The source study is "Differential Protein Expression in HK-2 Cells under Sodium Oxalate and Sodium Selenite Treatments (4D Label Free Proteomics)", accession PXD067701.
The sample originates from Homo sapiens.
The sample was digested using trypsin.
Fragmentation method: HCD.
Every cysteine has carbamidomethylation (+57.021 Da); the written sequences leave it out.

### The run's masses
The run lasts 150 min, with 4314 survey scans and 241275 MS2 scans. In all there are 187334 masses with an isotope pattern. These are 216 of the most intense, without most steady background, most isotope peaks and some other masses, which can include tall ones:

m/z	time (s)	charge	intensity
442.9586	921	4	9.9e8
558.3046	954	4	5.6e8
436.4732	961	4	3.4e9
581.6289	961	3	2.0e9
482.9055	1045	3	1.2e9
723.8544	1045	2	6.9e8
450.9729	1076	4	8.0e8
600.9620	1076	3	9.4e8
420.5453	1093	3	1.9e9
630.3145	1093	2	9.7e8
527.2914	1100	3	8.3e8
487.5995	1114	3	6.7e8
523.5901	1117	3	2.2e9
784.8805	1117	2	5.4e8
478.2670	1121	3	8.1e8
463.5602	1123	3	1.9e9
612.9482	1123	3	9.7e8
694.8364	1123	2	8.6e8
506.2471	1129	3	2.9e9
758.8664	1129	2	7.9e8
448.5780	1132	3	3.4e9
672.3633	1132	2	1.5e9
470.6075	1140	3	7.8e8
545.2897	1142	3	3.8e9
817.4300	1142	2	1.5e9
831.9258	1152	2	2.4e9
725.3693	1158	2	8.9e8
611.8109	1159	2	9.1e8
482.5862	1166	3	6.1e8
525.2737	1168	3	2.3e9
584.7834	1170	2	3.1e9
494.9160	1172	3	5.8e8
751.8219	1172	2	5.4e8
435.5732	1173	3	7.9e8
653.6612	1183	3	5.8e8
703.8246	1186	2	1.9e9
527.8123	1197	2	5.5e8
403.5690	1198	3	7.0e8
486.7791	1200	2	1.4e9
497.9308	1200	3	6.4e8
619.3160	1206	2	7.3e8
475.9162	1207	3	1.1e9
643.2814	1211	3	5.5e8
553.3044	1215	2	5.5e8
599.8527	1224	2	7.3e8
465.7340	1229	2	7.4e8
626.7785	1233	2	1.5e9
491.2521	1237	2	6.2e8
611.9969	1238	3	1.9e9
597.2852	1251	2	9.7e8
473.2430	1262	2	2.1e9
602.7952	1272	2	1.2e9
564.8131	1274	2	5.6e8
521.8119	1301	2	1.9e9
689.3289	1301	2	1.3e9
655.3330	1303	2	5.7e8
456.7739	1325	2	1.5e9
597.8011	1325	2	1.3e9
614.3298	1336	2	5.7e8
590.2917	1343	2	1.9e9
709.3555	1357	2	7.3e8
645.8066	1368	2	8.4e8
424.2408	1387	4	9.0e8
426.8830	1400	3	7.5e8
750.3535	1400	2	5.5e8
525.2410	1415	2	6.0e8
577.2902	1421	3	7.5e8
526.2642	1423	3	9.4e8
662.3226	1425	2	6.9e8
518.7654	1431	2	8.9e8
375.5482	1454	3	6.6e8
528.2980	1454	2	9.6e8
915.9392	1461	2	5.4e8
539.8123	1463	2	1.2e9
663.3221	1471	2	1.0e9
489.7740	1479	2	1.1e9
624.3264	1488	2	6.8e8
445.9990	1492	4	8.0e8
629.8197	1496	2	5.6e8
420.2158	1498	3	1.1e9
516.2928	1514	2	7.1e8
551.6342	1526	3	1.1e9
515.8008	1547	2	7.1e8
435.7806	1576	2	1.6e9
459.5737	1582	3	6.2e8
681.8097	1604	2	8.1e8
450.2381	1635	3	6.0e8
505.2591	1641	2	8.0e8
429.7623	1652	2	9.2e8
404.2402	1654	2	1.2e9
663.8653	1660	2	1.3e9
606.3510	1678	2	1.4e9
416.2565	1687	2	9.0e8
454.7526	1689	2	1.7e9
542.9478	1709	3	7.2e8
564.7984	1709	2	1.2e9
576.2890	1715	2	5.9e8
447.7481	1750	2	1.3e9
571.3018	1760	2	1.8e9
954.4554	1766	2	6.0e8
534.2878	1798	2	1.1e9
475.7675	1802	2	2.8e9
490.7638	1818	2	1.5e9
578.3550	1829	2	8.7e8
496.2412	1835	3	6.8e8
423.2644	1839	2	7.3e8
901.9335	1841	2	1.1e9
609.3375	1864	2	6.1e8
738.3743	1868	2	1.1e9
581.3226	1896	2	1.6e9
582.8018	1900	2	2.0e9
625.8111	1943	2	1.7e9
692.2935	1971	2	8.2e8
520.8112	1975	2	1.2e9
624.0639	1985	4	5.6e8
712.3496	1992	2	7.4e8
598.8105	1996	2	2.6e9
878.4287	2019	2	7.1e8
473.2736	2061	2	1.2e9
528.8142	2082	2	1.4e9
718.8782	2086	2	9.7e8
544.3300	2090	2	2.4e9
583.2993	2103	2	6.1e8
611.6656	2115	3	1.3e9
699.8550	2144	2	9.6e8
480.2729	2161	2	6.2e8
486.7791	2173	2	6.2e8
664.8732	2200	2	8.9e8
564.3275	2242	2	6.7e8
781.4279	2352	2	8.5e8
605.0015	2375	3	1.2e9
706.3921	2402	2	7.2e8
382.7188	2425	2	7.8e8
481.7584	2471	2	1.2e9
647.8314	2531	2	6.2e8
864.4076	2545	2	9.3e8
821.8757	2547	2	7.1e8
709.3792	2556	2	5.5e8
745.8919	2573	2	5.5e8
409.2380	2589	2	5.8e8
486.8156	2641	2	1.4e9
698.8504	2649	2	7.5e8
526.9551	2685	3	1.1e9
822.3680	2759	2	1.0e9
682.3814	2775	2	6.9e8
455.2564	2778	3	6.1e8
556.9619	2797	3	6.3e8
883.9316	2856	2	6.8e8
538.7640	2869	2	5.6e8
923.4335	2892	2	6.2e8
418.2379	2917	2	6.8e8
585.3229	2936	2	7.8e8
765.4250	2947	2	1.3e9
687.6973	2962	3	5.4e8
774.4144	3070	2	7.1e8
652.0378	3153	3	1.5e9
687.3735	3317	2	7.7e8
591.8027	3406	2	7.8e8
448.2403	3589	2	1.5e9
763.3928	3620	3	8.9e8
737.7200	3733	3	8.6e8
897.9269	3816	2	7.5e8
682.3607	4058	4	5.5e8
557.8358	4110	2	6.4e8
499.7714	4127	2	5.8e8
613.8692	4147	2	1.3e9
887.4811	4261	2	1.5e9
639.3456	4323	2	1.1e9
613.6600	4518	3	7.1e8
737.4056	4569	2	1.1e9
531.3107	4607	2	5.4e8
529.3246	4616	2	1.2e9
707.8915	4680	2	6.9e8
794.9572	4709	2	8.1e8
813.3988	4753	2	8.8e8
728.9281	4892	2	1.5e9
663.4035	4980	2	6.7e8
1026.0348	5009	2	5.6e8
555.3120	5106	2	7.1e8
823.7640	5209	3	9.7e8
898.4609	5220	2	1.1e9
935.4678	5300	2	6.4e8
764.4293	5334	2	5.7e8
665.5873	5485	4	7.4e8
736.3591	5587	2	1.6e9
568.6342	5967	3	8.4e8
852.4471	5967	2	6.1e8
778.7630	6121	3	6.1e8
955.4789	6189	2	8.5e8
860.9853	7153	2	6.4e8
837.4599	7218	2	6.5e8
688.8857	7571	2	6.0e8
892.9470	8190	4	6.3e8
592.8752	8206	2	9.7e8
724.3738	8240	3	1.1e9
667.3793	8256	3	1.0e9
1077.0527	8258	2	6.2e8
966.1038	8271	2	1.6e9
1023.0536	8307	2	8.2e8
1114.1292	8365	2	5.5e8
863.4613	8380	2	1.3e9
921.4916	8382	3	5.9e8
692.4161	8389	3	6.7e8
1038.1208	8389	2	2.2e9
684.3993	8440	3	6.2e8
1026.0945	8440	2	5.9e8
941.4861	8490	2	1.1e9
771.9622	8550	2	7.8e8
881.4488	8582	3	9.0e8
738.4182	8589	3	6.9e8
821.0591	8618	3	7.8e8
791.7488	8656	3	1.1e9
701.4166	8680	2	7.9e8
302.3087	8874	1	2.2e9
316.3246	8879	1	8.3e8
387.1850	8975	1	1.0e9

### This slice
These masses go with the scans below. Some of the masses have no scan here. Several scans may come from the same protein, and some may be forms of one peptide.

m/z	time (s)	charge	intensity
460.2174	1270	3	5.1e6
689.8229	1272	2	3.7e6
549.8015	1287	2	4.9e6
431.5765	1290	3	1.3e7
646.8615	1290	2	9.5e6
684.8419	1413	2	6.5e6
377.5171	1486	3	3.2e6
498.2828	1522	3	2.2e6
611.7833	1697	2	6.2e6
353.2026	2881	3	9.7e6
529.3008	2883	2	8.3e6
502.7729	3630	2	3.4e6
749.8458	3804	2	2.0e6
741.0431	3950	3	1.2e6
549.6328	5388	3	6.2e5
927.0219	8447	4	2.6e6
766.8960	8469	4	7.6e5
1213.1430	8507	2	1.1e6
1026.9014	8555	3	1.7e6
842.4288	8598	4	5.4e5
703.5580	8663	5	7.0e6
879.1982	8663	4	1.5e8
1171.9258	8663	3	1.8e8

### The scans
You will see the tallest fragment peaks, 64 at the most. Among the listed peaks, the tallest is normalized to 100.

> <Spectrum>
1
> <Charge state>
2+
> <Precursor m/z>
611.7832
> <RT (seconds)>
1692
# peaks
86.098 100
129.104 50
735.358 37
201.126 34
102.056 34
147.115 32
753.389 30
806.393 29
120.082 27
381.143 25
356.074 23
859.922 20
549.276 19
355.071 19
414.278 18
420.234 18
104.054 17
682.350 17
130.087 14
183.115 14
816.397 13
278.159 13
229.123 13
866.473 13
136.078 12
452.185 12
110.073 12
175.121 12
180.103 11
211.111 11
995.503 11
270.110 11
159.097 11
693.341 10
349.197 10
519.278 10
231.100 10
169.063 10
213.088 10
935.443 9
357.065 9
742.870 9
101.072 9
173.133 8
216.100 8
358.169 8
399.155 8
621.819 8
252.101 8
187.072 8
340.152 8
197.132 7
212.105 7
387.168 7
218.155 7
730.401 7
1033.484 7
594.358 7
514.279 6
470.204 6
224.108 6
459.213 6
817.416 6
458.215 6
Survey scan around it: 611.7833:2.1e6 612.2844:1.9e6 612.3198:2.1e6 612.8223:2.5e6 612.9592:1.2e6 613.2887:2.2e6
Best candidate: EGTEAWEAAMK
Confidence: 0.99
Source protein: Cytoplasmic dynein 1 heavy chain 1 (DYNC1H1, Q14204)
Ions assigned: 102.056 (a1), 104.054 (Imm-M), 129.104 (y1-H2O), 130.087 (y1-NH3), 147.115 (y1), 169.063 (b2-H2O), 187.072 (b2), 270.110 (b3-H2O), 278.159 (y2), 349.197 (y3), 387.168 (internal-EAW), 399.155 (b4-H2O), 420.234 (y4), 459.213 (y8-H2O++), 549.276 (y5), 735.358 (y6), 806.393 (y7), 935.443 (y8)

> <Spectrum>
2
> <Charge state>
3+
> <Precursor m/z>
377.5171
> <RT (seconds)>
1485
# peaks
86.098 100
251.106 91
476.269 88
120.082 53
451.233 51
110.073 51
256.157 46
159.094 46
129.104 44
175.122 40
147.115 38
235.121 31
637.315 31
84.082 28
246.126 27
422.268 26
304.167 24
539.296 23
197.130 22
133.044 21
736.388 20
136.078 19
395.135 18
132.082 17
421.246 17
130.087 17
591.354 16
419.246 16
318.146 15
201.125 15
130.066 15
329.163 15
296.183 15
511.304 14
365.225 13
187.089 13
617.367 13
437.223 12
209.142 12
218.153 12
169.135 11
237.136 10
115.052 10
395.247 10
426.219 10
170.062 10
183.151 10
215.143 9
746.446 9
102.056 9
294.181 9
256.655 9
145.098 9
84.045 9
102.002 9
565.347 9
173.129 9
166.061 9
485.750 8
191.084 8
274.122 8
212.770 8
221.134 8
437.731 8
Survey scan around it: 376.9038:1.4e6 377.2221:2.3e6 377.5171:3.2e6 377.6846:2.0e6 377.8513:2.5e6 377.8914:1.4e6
Best candidate: CPHVWFER
Confidence: 0.99
Source protein: Glycerol-3-phosphate acyltransferase 4 (GPAT4, Q86UL3) (or a close relative)
Ions assigned: 84.045 (Imm-E-H2O), 102.056 (Imm-E), 110.073 (Imm-H), 120.082 (Imm-F), 133.044 (a1), 159.094 (Imm-W), 175.122 (y1), 304.167 (y2), 437.223 (y6++), 451.233 (y3), 485.750 (y7++), 637.315 (y4), 736.388 (y5)

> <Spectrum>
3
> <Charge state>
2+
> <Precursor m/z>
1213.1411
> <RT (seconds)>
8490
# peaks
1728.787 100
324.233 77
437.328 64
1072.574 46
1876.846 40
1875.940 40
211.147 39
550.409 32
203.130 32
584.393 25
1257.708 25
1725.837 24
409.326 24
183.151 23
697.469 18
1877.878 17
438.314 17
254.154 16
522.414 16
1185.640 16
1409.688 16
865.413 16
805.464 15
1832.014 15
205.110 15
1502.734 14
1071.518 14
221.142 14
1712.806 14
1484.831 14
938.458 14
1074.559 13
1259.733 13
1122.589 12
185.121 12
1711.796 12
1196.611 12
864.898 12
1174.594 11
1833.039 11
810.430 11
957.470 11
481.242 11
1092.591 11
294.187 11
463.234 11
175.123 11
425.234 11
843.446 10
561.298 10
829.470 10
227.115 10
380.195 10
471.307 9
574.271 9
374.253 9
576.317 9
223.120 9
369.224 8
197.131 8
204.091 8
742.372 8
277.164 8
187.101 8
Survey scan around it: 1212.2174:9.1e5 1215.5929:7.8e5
Best candidate: LPILIFPEGTCINNTSVMMFK
Confidence: 0.90
Source protein: Glycerol-3-phosphate acyltransferase 4 (GPAT4, Q86UL3) (or a close relative)
Ions assigned: 183.151 (a2), 211.147 (b2), 294.187 (y2), 324.233 (b3), 425.234 (y3), 471.307 (internal-LIFP), 550.409 (b5), 584.393 (internal-PILIF), 697.469 (b6), 742.372 (y6), 864.898 (y15++), 957.470 (y8), 1071.518 (y9), 1711.796 (y15-NH3), 1712.806 (y15-NH3 13C), 1728.787 (y15)

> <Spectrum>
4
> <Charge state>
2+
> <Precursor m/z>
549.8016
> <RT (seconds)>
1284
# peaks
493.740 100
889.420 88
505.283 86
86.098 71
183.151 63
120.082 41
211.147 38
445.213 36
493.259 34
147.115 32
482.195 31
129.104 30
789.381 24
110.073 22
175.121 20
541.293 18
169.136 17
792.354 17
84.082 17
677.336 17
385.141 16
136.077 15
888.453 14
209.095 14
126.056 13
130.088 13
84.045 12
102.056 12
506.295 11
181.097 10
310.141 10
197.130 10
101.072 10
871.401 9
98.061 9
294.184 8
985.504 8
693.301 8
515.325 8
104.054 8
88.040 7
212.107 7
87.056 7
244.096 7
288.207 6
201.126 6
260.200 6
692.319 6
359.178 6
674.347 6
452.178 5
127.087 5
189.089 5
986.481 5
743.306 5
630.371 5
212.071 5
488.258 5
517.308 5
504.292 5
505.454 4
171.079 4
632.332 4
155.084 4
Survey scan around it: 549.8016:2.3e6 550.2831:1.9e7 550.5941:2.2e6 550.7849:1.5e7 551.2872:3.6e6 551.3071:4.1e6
Best candidate: IPVDQEELR
Confidence: 0.99
Source protein: Cytoplasmic dynein 1 heavy chain 1 (DYNC1H1, Q14204)
Ions assigned: 84.045 (Imm-E-H2O), 86.098 (Imm-L/I), 88.040 (Imm-D), 101.072 (Imm-Q), 102.056 (Imm-E), 175.121 (y1), 183.151 (a2), 211.147 (b2), 288.207 (y2), 493.259 (y8++), 541.293 (p-NH3++), 674.347 (y5), 789.381 (y6), 888.453 (y7), 985.504 (y8)

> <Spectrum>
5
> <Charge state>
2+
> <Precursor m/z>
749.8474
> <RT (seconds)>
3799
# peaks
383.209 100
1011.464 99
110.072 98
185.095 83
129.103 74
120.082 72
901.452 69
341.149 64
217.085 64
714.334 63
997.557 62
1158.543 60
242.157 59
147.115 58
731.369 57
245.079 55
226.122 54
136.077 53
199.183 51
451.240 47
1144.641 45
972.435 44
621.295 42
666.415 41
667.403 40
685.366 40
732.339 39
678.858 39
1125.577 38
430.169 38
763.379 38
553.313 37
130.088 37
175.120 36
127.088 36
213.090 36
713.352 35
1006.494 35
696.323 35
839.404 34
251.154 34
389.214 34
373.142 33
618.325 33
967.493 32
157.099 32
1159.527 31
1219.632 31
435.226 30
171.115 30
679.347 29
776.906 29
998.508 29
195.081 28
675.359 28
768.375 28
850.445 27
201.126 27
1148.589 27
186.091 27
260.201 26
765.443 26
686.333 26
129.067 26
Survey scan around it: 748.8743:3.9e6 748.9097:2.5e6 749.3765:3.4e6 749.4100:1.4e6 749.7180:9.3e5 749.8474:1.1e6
Best candidate: DPQFGDAFWNSSK
Confidence: 0.99
Source protein: Glycerol-3-phosphate acyltransferase 4 (GPAT4, Q86UL3)
Ions assigned: 120.082 (Imm-F), 129.103 (y1-H2O), 130.088 (y1-NH3), 147.115 (y1), 185.095 (a2), 195.081 (b2-H2O), 213.090 (b2), 341.149 (b3), 435.226 (y4), 621.295 (y5), 768.375 (y6), 839.404 (y7), 1011.464 (y9), 1158.543 (y10)

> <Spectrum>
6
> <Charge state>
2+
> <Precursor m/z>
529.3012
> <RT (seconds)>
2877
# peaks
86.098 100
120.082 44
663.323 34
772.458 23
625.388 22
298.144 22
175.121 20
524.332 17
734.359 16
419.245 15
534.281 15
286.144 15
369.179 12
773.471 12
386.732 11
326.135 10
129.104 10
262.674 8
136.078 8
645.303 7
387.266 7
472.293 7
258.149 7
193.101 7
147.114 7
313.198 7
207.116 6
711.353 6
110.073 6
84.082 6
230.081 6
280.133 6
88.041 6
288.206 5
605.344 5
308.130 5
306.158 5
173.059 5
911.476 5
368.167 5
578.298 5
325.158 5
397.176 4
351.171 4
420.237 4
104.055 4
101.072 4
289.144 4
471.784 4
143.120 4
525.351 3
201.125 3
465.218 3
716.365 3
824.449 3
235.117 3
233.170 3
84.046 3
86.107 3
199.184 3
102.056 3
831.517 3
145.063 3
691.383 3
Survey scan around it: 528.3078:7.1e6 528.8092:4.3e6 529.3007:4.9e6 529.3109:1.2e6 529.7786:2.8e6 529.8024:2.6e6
Best candidate: DGLFTHVLR
Confidence: 0.99
Source protein: Cytoplasmic dynein 1 heavy chain 1 (DYNC1H1, Q14204)
Ions assigned: 86.098 (Imm-L/I), 88.041 (a1), 110.073 (Imm-H), 120.082 (Imm-F), 145.063 (a2), 173.059 (b2), 175.121 (y1), 258.149 (a3), 262.674 (y4++), 286.144 (b3), 288.206 (y2), 313.198 (y5++), 386.732 (y6++), 471.784 (y8++), 524.332 (y4), 625.388 (y5), 772.458 (y6)

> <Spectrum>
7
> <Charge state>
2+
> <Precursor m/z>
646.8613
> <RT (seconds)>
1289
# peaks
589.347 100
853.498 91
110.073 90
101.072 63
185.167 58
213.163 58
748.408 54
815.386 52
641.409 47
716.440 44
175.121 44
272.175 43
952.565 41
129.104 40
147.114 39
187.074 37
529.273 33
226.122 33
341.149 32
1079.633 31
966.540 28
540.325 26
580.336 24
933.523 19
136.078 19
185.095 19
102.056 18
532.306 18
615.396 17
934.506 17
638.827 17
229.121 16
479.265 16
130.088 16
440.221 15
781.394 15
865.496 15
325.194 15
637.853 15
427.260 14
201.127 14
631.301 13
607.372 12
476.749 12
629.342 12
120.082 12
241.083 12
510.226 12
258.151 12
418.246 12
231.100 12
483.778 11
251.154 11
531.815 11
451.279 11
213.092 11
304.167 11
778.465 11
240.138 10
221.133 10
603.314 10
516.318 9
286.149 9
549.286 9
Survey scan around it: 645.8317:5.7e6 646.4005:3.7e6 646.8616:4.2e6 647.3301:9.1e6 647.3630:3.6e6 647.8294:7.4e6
Best candidate: DPQVHTVLVER
Confidence: 0.99
Source protein: Cytoplasmic dynein 1 heavy chain 1 (DYNC1H1, Q14204)
Ions assigned: 101.072 (Imm-Q), 102.056 (Imm-E), 110.073 (Imm-H), 175.121 (y1), 185.095 (a2), 213.092 (b2), 286.149 (y2-H2O), 304.167 (y2), 341.149 (b3), 418.246 (y7-H2O++), 427.260 (y7++), 440.221 (b4), 516.318 (y4), 531.815 (y9-H2O++), 532.306 (y9-NH3++), 580.336 (y10-H2O++), 589.347 (y10++), 615.396 (y5), 637.853 (p-H2O++), 716.440 (y6), 853.498 (y7), 952.565 (y8)

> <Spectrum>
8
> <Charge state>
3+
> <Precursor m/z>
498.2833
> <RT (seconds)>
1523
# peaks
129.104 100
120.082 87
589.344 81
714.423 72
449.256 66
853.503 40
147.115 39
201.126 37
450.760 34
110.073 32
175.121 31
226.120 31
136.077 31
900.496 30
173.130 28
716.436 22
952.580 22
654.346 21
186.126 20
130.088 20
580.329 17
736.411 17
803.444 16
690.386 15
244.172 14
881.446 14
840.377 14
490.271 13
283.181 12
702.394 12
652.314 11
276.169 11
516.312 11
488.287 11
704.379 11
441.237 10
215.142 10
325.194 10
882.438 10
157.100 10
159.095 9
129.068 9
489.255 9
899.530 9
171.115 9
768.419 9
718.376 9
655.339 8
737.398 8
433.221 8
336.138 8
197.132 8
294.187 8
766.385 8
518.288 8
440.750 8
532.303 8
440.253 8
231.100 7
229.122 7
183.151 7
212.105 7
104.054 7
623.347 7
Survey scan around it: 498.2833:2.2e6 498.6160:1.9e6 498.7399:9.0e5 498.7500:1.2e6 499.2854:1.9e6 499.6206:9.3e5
Against scan 7, this peptide measures about 200.12 Da heavier. Shared peaks include scan 7's y1, y4, y6, y7, y8 and y10++.
Best candidate: LSDPQVHTVLVER
Confidence: 0.99
Source protein: Cytoplasmic dynein 1 heavy chain 1 (DYNC1H1, Q14204)
Ions assigned: 110.073 (Imm-H), 173.130 (a2), 175.121 (y1), 201.126 (b2), 489.255 (b9++), 516.312 (y4), 532.303 (y9-NH3++), 580.329 (y10-H2O++), 589.344 (y10++), 690.386 (y12++), 716.436 (y6), 853.503 (y7), 952.580 (y8)

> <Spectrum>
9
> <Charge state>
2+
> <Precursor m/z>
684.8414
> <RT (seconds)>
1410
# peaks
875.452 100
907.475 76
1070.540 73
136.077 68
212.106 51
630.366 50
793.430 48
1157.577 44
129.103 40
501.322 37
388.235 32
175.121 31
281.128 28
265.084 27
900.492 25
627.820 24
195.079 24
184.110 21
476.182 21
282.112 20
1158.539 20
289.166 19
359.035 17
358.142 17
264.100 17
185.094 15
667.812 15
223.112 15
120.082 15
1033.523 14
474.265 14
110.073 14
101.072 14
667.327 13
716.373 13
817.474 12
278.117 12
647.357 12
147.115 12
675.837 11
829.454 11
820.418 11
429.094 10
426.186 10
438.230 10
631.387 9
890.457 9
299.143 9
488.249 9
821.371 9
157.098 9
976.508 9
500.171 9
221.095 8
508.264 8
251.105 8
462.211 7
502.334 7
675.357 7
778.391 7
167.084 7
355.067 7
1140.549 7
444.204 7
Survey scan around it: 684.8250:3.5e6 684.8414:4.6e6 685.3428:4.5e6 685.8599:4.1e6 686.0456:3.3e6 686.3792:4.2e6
Best candidate: NPSYNYEIVNR
Confidence: 0.99
Source protein: Cytoplasmic dynein 1 heavy chain 1 (DYNC1H1, Q14204)
Ions assigned: 136.077 (Imm-Y), 157.098 (internal-PS-CO), 167.084 (internal-PS-H2O), 175.121 (y1), 184.110 (a2), 185.094 (internal-PS), 195.079 (b2-NH3), 212.106 (b2), 223.112 (internal-SY-CO), 251.105 (internal-SY), 278.117 (internal-YN), 281.128 (b3-H2O), 282.112 (b3-NH3), 289.166 (y2), 299.143 (b3), 388.235 (y3), 501.322 (y4), 627.820 (y10++), 630.366 (y5), 675.837 (p-H2O++), 793.430 (y6), 907.475 (y7), 1070.540 (y8), 1140.549 (y9-NH3), 1157.577 (y9)

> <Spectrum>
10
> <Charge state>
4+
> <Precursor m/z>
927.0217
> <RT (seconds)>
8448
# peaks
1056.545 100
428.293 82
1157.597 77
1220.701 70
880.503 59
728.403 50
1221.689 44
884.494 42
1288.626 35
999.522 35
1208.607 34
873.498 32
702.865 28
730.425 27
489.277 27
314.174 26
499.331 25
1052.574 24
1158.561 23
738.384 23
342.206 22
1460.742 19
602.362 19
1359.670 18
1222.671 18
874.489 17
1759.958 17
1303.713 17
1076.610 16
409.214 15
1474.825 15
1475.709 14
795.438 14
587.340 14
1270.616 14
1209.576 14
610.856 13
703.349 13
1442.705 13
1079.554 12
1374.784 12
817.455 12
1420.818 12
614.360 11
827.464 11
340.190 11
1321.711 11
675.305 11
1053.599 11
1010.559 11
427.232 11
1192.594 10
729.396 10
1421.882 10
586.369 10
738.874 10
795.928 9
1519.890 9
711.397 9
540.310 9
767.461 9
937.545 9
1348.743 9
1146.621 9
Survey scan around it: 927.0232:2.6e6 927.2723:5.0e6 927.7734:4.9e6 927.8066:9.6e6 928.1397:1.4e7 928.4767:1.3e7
Best candidate: IAELEMGLLHLQQNIEIPEISLPIHPMITNVAK
Confidence: 0.90
Source protein: Cytoplasmic dynein 1 heavy chain 1 (DYNC1H1, Q14204)
Ions assigned: 314.174 (b3), 587.340 (y16+++), 610.856 (y11++), 767.461 (y14++), 795.928 (b14++), 873.498 (y8), 880.503 (y16++), 1010.559 (y9), 1220.701 (y11), 1348.743 (b12), 1420.818 (y13)
Apparently also in the isolation window: IVEFLQSFDEITAMTGDGVNDAPALK [z=3] - 342.206 (b3), 428.293 (y4), 489.277 (b4), 499.331 (y5), 602.362 (b5), 614.360 (y6), 728.403 (y7), 730.425 (b6), 817.455 (b7), 884.494 (y9), 999.522 (y10), 1056.545 (y11), 1079.554 (b9), 1157.597 (y12), 1208.607 (b10), 1359.670 (y14)

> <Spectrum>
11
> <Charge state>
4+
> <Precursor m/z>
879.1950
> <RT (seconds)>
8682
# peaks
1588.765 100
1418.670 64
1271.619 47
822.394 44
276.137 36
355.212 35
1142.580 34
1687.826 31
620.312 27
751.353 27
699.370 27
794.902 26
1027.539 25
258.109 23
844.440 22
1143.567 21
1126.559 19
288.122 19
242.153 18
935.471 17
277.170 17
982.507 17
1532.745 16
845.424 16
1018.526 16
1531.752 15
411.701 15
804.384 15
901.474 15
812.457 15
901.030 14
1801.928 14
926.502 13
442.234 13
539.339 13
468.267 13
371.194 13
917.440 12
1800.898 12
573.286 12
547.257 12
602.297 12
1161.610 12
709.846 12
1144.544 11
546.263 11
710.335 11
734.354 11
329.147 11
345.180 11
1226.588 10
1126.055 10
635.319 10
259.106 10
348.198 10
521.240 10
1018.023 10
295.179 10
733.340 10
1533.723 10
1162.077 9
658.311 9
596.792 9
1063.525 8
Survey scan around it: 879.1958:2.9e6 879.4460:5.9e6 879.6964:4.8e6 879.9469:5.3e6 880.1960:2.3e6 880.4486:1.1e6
Best candidate: FQSSAVMALQEASEAYLVGLFEDTNLCAIHAK
Confidence: 0.99
Source protein: Histone H3.2 (H3C15, Q71DI3)
Ions assigned: 242.153 (internal-LQ), 258.109 (internal-QE), 259.106 (b2-NH3), 276.137 (b2), 288.122 (internal-EAS), 329.147 (internal-QEA), 345.180 (internal-SSAV), 348.198 (internal-AYL), 355.212 (y3), 371.194 (internal-LQE), 442.234 (internal-ALQE), 521.240 (b5), 539.339 (y5), 602.297 (b6-H2O), 620.312 (b6), 699.370 (y6), 709.846 (y12++), 733.340 (b7-H2O), 751.353 (b7), 794.902 (y14++), 804.384 (b8-H2O), 812.457 (y7), 822.394 (b8), 844.440 (y15++), 917.440 (b9-H2O), 926.502 (y8), 935.471 (b9), 982.507 (y17++), 1018.023 (y18++), 1018.526 (y18++ 13C), 1027.539 (y9), 1063.525 (b10), 1126.055 (y20++), 1126.559 (y20++ 13C), 1142.580 (y10), 1271.619 (y11), 1418.670 (y12), 1531.752 (y13), 1532.745 (y28++), 1533.723 (b15-NH3), 1588.765 (y14), 1687.826 (y15), 1800.898 (y16)

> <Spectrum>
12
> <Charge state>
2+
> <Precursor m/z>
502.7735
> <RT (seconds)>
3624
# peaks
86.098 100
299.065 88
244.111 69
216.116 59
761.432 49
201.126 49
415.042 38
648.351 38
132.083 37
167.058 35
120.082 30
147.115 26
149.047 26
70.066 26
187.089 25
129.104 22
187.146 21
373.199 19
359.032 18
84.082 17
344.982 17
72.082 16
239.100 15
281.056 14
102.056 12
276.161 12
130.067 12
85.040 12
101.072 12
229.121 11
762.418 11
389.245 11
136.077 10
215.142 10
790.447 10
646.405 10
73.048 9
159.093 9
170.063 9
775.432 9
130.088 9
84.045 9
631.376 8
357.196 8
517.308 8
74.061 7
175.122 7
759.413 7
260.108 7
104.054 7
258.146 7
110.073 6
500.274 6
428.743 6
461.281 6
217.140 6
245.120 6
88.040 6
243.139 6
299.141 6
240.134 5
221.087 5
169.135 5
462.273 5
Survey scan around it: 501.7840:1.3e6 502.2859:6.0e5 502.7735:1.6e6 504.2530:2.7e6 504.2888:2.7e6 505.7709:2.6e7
Best candidate: GWLMQLEK
Confidence: 0.99
Source protein: Cytoplasmic dynein 1 heavy chain 1 (DYNC1H1, Q14204)
Ions assigned: 84.045 (Imm-E-H2O), 84.082 (Imm-K-NH3), 86.098 (Imm-L/I), 101.072 (Imm-Q), 102.056 (Imm-E), 104.054 (Imm-M), 129.104 (y1-H2O), 130.088 (y1-NH3), 147.115 (y1), 159.093 (Imm-W), 216.116 (a2), 244.111 (b2), 258.146 (y2-H2O), 276.161 (y2), 357.196 (b3), 389.245 (y3), 500.274 (y4-NH3), 517.308 (y4), 648.351 (y5), 761.432 (y6)

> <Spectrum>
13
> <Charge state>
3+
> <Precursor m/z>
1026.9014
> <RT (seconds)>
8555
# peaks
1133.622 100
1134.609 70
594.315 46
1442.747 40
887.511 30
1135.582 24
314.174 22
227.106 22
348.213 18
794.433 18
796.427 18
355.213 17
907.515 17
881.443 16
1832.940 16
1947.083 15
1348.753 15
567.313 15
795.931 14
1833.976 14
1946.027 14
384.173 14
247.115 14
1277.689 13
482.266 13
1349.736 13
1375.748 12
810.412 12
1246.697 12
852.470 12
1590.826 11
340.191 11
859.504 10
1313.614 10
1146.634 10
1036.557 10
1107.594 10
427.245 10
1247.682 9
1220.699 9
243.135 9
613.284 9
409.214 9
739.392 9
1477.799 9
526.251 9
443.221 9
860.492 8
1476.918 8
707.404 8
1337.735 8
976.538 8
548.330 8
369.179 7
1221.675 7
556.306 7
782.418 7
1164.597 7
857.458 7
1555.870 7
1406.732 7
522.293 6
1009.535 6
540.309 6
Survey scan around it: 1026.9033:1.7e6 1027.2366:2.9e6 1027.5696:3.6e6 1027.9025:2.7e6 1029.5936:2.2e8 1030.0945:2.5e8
Against scan 10, the neutral mass is about 626.38 Da lighter. Recurring here: scan 10's b3, b12 and b14++. Moved by the same mass, divided by the ion's charge: scan 10's y8 to 247.115 (y2 here), y11 to 594.315 (y5 here), y13 to 794.433 (y7 here), y16++ to 567.313 (y10++ here).
Best candidate: IAELEMGLLHLQQNIEIPEISLPIHPM
Confidence: 0.99
Source protein: Cytoplasmic dynein 1 heavy chain 1 (DYNC1H1, Q14204)
Ions assigned: 227.106 (internal-PE), 243.135 (internal-EL), 247.115 (y2), 314.174 (b3), 340.191 (internal-EIP), 384.173 (y3), 443.221 (internal-AELE), 540.309 (internal-PEISL), 556.306 (b5), 567.313 (y10++), 594.315 (y5), 707.404 (y6), 794.433 (y7), 795.931 (b14++), 796.427 (b14++ 13C), 852.470 (b15++), 857.458 (b8), 907.515 (y8), 1036.557 (y9), 1107.594 (b10), 1133.622 (y10), 1134.609 (b20-NH3++), 1220.699 (b11), 1246.697 (y11), 1348.753 (b12), 1375.748 (y12), 1590.826 (b14), 1832.940 (b16), 1946.027 (b17)

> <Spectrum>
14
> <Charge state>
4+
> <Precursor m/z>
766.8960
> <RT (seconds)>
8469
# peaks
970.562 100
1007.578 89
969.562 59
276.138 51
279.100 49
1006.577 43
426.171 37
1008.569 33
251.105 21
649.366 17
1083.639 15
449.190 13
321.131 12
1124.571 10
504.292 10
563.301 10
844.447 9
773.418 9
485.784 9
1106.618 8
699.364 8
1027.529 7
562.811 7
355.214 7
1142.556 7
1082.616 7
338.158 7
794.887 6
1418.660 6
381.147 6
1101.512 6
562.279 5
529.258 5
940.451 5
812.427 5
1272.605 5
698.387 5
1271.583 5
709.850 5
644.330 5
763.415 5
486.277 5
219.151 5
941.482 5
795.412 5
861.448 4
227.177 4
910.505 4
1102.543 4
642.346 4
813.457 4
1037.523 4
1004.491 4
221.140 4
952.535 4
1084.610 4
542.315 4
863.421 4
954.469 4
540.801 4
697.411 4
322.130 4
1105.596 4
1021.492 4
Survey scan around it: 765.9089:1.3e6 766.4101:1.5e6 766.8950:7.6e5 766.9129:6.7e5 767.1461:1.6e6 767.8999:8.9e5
Against scan 11, the neutral mass is about 449.20 Da lighter. Recurring here: scan 11's y3, y6, y9, y10, y12, y12++ and y14++. Shifted by that mass: scan 11's b9 to 486.277 (b5 here).
Best candidate: AVMALQEASEAYLVGLFEDTNLCAIHAK
Confidence: 0.90
Source protein: Histone H3.2 (H3C15, Q71DI3)
Ions assigned: 355.214 (y3), 486.277 (b5), 699.364 (y6), 709.850 (y12++), 794.887 (y14++), 795.412 (y7-NH3), 812.427 (y7), 1027.529 (y9), 1101.512 (b11), 1124.571 (y10-H2O), 1142.556 (y10), 1271.583 (y11), 1418.660 (y12)

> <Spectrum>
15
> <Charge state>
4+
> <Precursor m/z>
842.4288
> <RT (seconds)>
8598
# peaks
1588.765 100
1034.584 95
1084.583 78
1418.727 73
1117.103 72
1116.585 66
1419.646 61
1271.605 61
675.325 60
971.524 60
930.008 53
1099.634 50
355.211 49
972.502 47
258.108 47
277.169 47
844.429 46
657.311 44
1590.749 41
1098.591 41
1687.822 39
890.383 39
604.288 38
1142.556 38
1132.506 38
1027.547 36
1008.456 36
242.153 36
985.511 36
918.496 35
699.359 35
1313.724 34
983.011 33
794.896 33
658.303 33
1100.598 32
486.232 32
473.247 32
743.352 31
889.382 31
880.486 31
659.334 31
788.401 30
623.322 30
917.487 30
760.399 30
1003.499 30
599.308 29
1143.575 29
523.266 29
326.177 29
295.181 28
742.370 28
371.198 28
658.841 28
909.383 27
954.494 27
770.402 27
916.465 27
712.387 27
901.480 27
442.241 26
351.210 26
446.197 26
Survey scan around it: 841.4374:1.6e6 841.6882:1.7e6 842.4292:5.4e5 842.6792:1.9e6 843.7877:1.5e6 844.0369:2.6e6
Compared with scan 11, this peptide measures about 147.06 Da lighter. The peaks in common include that scan's y6, y9, y10, y11, y14, y14++, y15 and y15++. Shifted by that mass: scan 11's b7 to 604.288 (b6 here), b8 to 675.325 (b7 here), b9 to 788.401 (b8 here), b10 to 916.465 (b9 here).
Best candidate: QSSAVMALQEASEAYLVGLFEDTNLCAIHAK
Confidence: 0.90
Source protein: Histone H3.2 (H3C15, Q71DI3)
Ions assigned: 355.211 (y3), 604.288 (b6), 657.311 (b7-H2O), 675.325 (b7), 699.359 (y6), 788.401 (b8), 794.896 (y14++), 844.429 (y15++), 916.465 (b9), 1027.547 (y9), 1142.556 (y10), 1271.605 (y11), 1588.765 (y14), 1687.822 (y15)

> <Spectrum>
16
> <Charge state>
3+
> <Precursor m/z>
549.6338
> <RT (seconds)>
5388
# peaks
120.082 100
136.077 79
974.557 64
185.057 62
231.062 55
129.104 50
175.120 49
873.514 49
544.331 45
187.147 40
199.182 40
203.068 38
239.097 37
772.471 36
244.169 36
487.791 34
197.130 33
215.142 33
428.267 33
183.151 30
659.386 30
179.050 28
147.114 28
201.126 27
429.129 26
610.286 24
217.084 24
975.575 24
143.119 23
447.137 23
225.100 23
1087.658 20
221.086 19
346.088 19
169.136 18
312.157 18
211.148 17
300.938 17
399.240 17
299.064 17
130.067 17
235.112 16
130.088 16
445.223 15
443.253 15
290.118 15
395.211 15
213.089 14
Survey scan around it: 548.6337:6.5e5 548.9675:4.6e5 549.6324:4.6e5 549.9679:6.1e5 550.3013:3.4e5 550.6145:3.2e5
Best candidate: DDDTIITTLENLKR
Confidence: 0.99
Source protein: Cytoplasmic dynein 1 heavy chain 1 (DYNC1H1, Q14204)
Ions assigned: 175.120 (y1), 203.068 (a2), 231.062 (b2), 346.088 (b3), 429.129 (b4-H2O), 443.253 (internal-DTII), 447.137 (b4), 487.791 (y8++), 544.331 (y9++), 659.386 (y5), 772.471 (y6), 873.514 (y7), 974.557 (y8), 1087.658 (y9)

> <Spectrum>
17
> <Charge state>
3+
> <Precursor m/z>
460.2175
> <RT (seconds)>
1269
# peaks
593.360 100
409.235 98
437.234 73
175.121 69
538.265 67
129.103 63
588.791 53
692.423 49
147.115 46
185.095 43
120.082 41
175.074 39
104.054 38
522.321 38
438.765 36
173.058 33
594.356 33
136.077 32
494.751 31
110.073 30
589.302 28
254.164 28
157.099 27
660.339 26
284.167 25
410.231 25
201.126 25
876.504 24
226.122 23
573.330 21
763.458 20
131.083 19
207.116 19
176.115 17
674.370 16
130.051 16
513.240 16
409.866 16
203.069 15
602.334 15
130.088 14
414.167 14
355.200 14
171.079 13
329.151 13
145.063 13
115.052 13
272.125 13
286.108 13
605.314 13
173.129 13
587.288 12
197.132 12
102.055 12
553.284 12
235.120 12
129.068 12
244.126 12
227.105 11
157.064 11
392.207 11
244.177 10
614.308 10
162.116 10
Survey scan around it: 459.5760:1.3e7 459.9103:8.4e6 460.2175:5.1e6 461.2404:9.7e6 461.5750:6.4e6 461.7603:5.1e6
Best candidate: DSTSDGRPAWMR
Confidence: 0.99
Source protein: Cytoplasmic dynein 1 heavy chain 1 (DYNC1H1, Q14204)
Ions assigned: 104.054 (Imm-M), 175.074 (a2), 175.121 (y1), 203.069 (b2), 286.108 (b3-H2O), 437.234 (y7++), 494.751 (y8++), 538.265 (y9++), 588.791 (y10++), 660.339 (y5)

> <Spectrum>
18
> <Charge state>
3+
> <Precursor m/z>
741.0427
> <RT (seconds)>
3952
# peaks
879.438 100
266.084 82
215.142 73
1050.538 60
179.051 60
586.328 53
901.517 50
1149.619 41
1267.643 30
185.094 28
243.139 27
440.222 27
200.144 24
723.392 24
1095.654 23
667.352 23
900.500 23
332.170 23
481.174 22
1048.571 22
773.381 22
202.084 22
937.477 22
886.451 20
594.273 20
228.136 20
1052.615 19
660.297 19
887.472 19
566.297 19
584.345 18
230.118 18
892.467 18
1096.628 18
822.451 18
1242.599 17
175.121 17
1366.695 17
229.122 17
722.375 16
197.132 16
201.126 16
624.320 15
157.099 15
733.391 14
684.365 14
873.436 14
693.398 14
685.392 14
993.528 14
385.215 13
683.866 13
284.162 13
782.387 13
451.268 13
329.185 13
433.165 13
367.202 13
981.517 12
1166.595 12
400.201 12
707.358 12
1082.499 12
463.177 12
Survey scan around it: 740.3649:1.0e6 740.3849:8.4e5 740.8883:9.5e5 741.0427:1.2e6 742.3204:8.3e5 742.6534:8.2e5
Best candidate: TQMPHYSVLGQVPDTDIYR selected as M+1
Confidence: 0.80
Source protein: Solute carrier family 26 member 6 (SLC26A6, Q9BXS9), if the peptide is right
Ions assigned: 175.121 (y1), 230.118 (b2), 440.222 (y7++), 451.268 (y3), 566.297 (y4), 667.352 (y5), 782.387 (y6), 873.436 (y15-NH3++), 879.438 (y7), 1242.599 (b11)

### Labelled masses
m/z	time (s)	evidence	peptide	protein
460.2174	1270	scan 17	DSTSDGRPAWMR	DYNC1H1
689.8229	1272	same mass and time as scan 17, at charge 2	DSTSDGRPAWMR	DYNC1H1
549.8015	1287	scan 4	IPVDQEELR	DYNC1H1
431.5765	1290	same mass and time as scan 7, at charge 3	DPQVHTVLVER	DYNC1H1
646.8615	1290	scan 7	DPQVHTVLVER	DYNC1H1
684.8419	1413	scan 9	NPSYNYEIVNR	DYNC1H1
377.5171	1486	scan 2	CPHVWFER	GPAT4 (or a close relative)
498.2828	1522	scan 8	LSDPQVHTVLVER	DYNC1H1
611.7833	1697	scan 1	EGTEAWEAAMK	DYNC1H1
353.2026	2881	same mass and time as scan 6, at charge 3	DGLFTHVLR	DYNC1H1
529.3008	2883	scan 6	DGLFTHVLR	DYNC1H1
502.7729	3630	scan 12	GWLMQLEK	DYNC1H1
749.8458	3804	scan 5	DPQFGDAFWNSSK	GPAT4
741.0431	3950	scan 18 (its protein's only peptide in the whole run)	TQMPHYSVLGQVPDTDIYR selected as M+1 (uncertain)	SLC26A6, if the peptide is right (rests on one peptide)
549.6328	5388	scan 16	DDDTIITTLENLKR	DYNC1H1
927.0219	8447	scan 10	IAELEMGLLHLQQNIEIPEISLPIHPMITNVAK	DYNC1H1
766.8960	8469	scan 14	AVMALQEASEAYLVGLFEDTNLCAIHAK	H3C15
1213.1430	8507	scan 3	LPILIFPEGTCINNTSVMMFK	GPAT4 (or a close relative)
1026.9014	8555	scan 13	IAELEMGLLHLQQNIEIPEISLPIHPM	DYNC1H1
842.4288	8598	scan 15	QSSAVMALQEASEAYLVGLFEDTNLCAIHAK	H3C15
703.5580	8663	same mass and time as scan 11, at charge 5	FQSSAVMALQEASEAYLVGLFEDTNLCAIHAK	H3C15
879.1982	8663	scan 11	FQSSAVMALQEASEAYLVGLFEDTNLCAIHAK	H3C15
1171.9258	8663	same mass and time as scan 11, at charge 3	FQSSAVMALQEASEAYLVGLFEDTNLCAIHAK	H3C15

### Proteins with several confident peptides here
- Scans 1, 4, 6, 7, 8, 9, 10, 12, 13, 16 and 17: 11 peptides of Cytoplasmic dynein 1 heavy chain 1 (DYNC1H1, Q14204). These scans cover residues 69-81, 186-218, 541-551, 2277-2285, 2882-2890, 3374-3384, 3762-3775, 4104-4111 and 4367-4378 of its 4646 residues.
- Scans 2, 3 and 5: 3 peptides of Glycerol-3-phosphate acyltransferase 4 (GPAT4, Q86UL3). These scans cover residues 285-292, 315-335 and 353-365 of its 456 residues. 2 of the peptides could also come from a close relative.
- Scans 11, 14 and 15: 3 peptides of Histone H3.2 (H3C15, Q71DI3). These scans cover residues 85-116 of its 136 residues.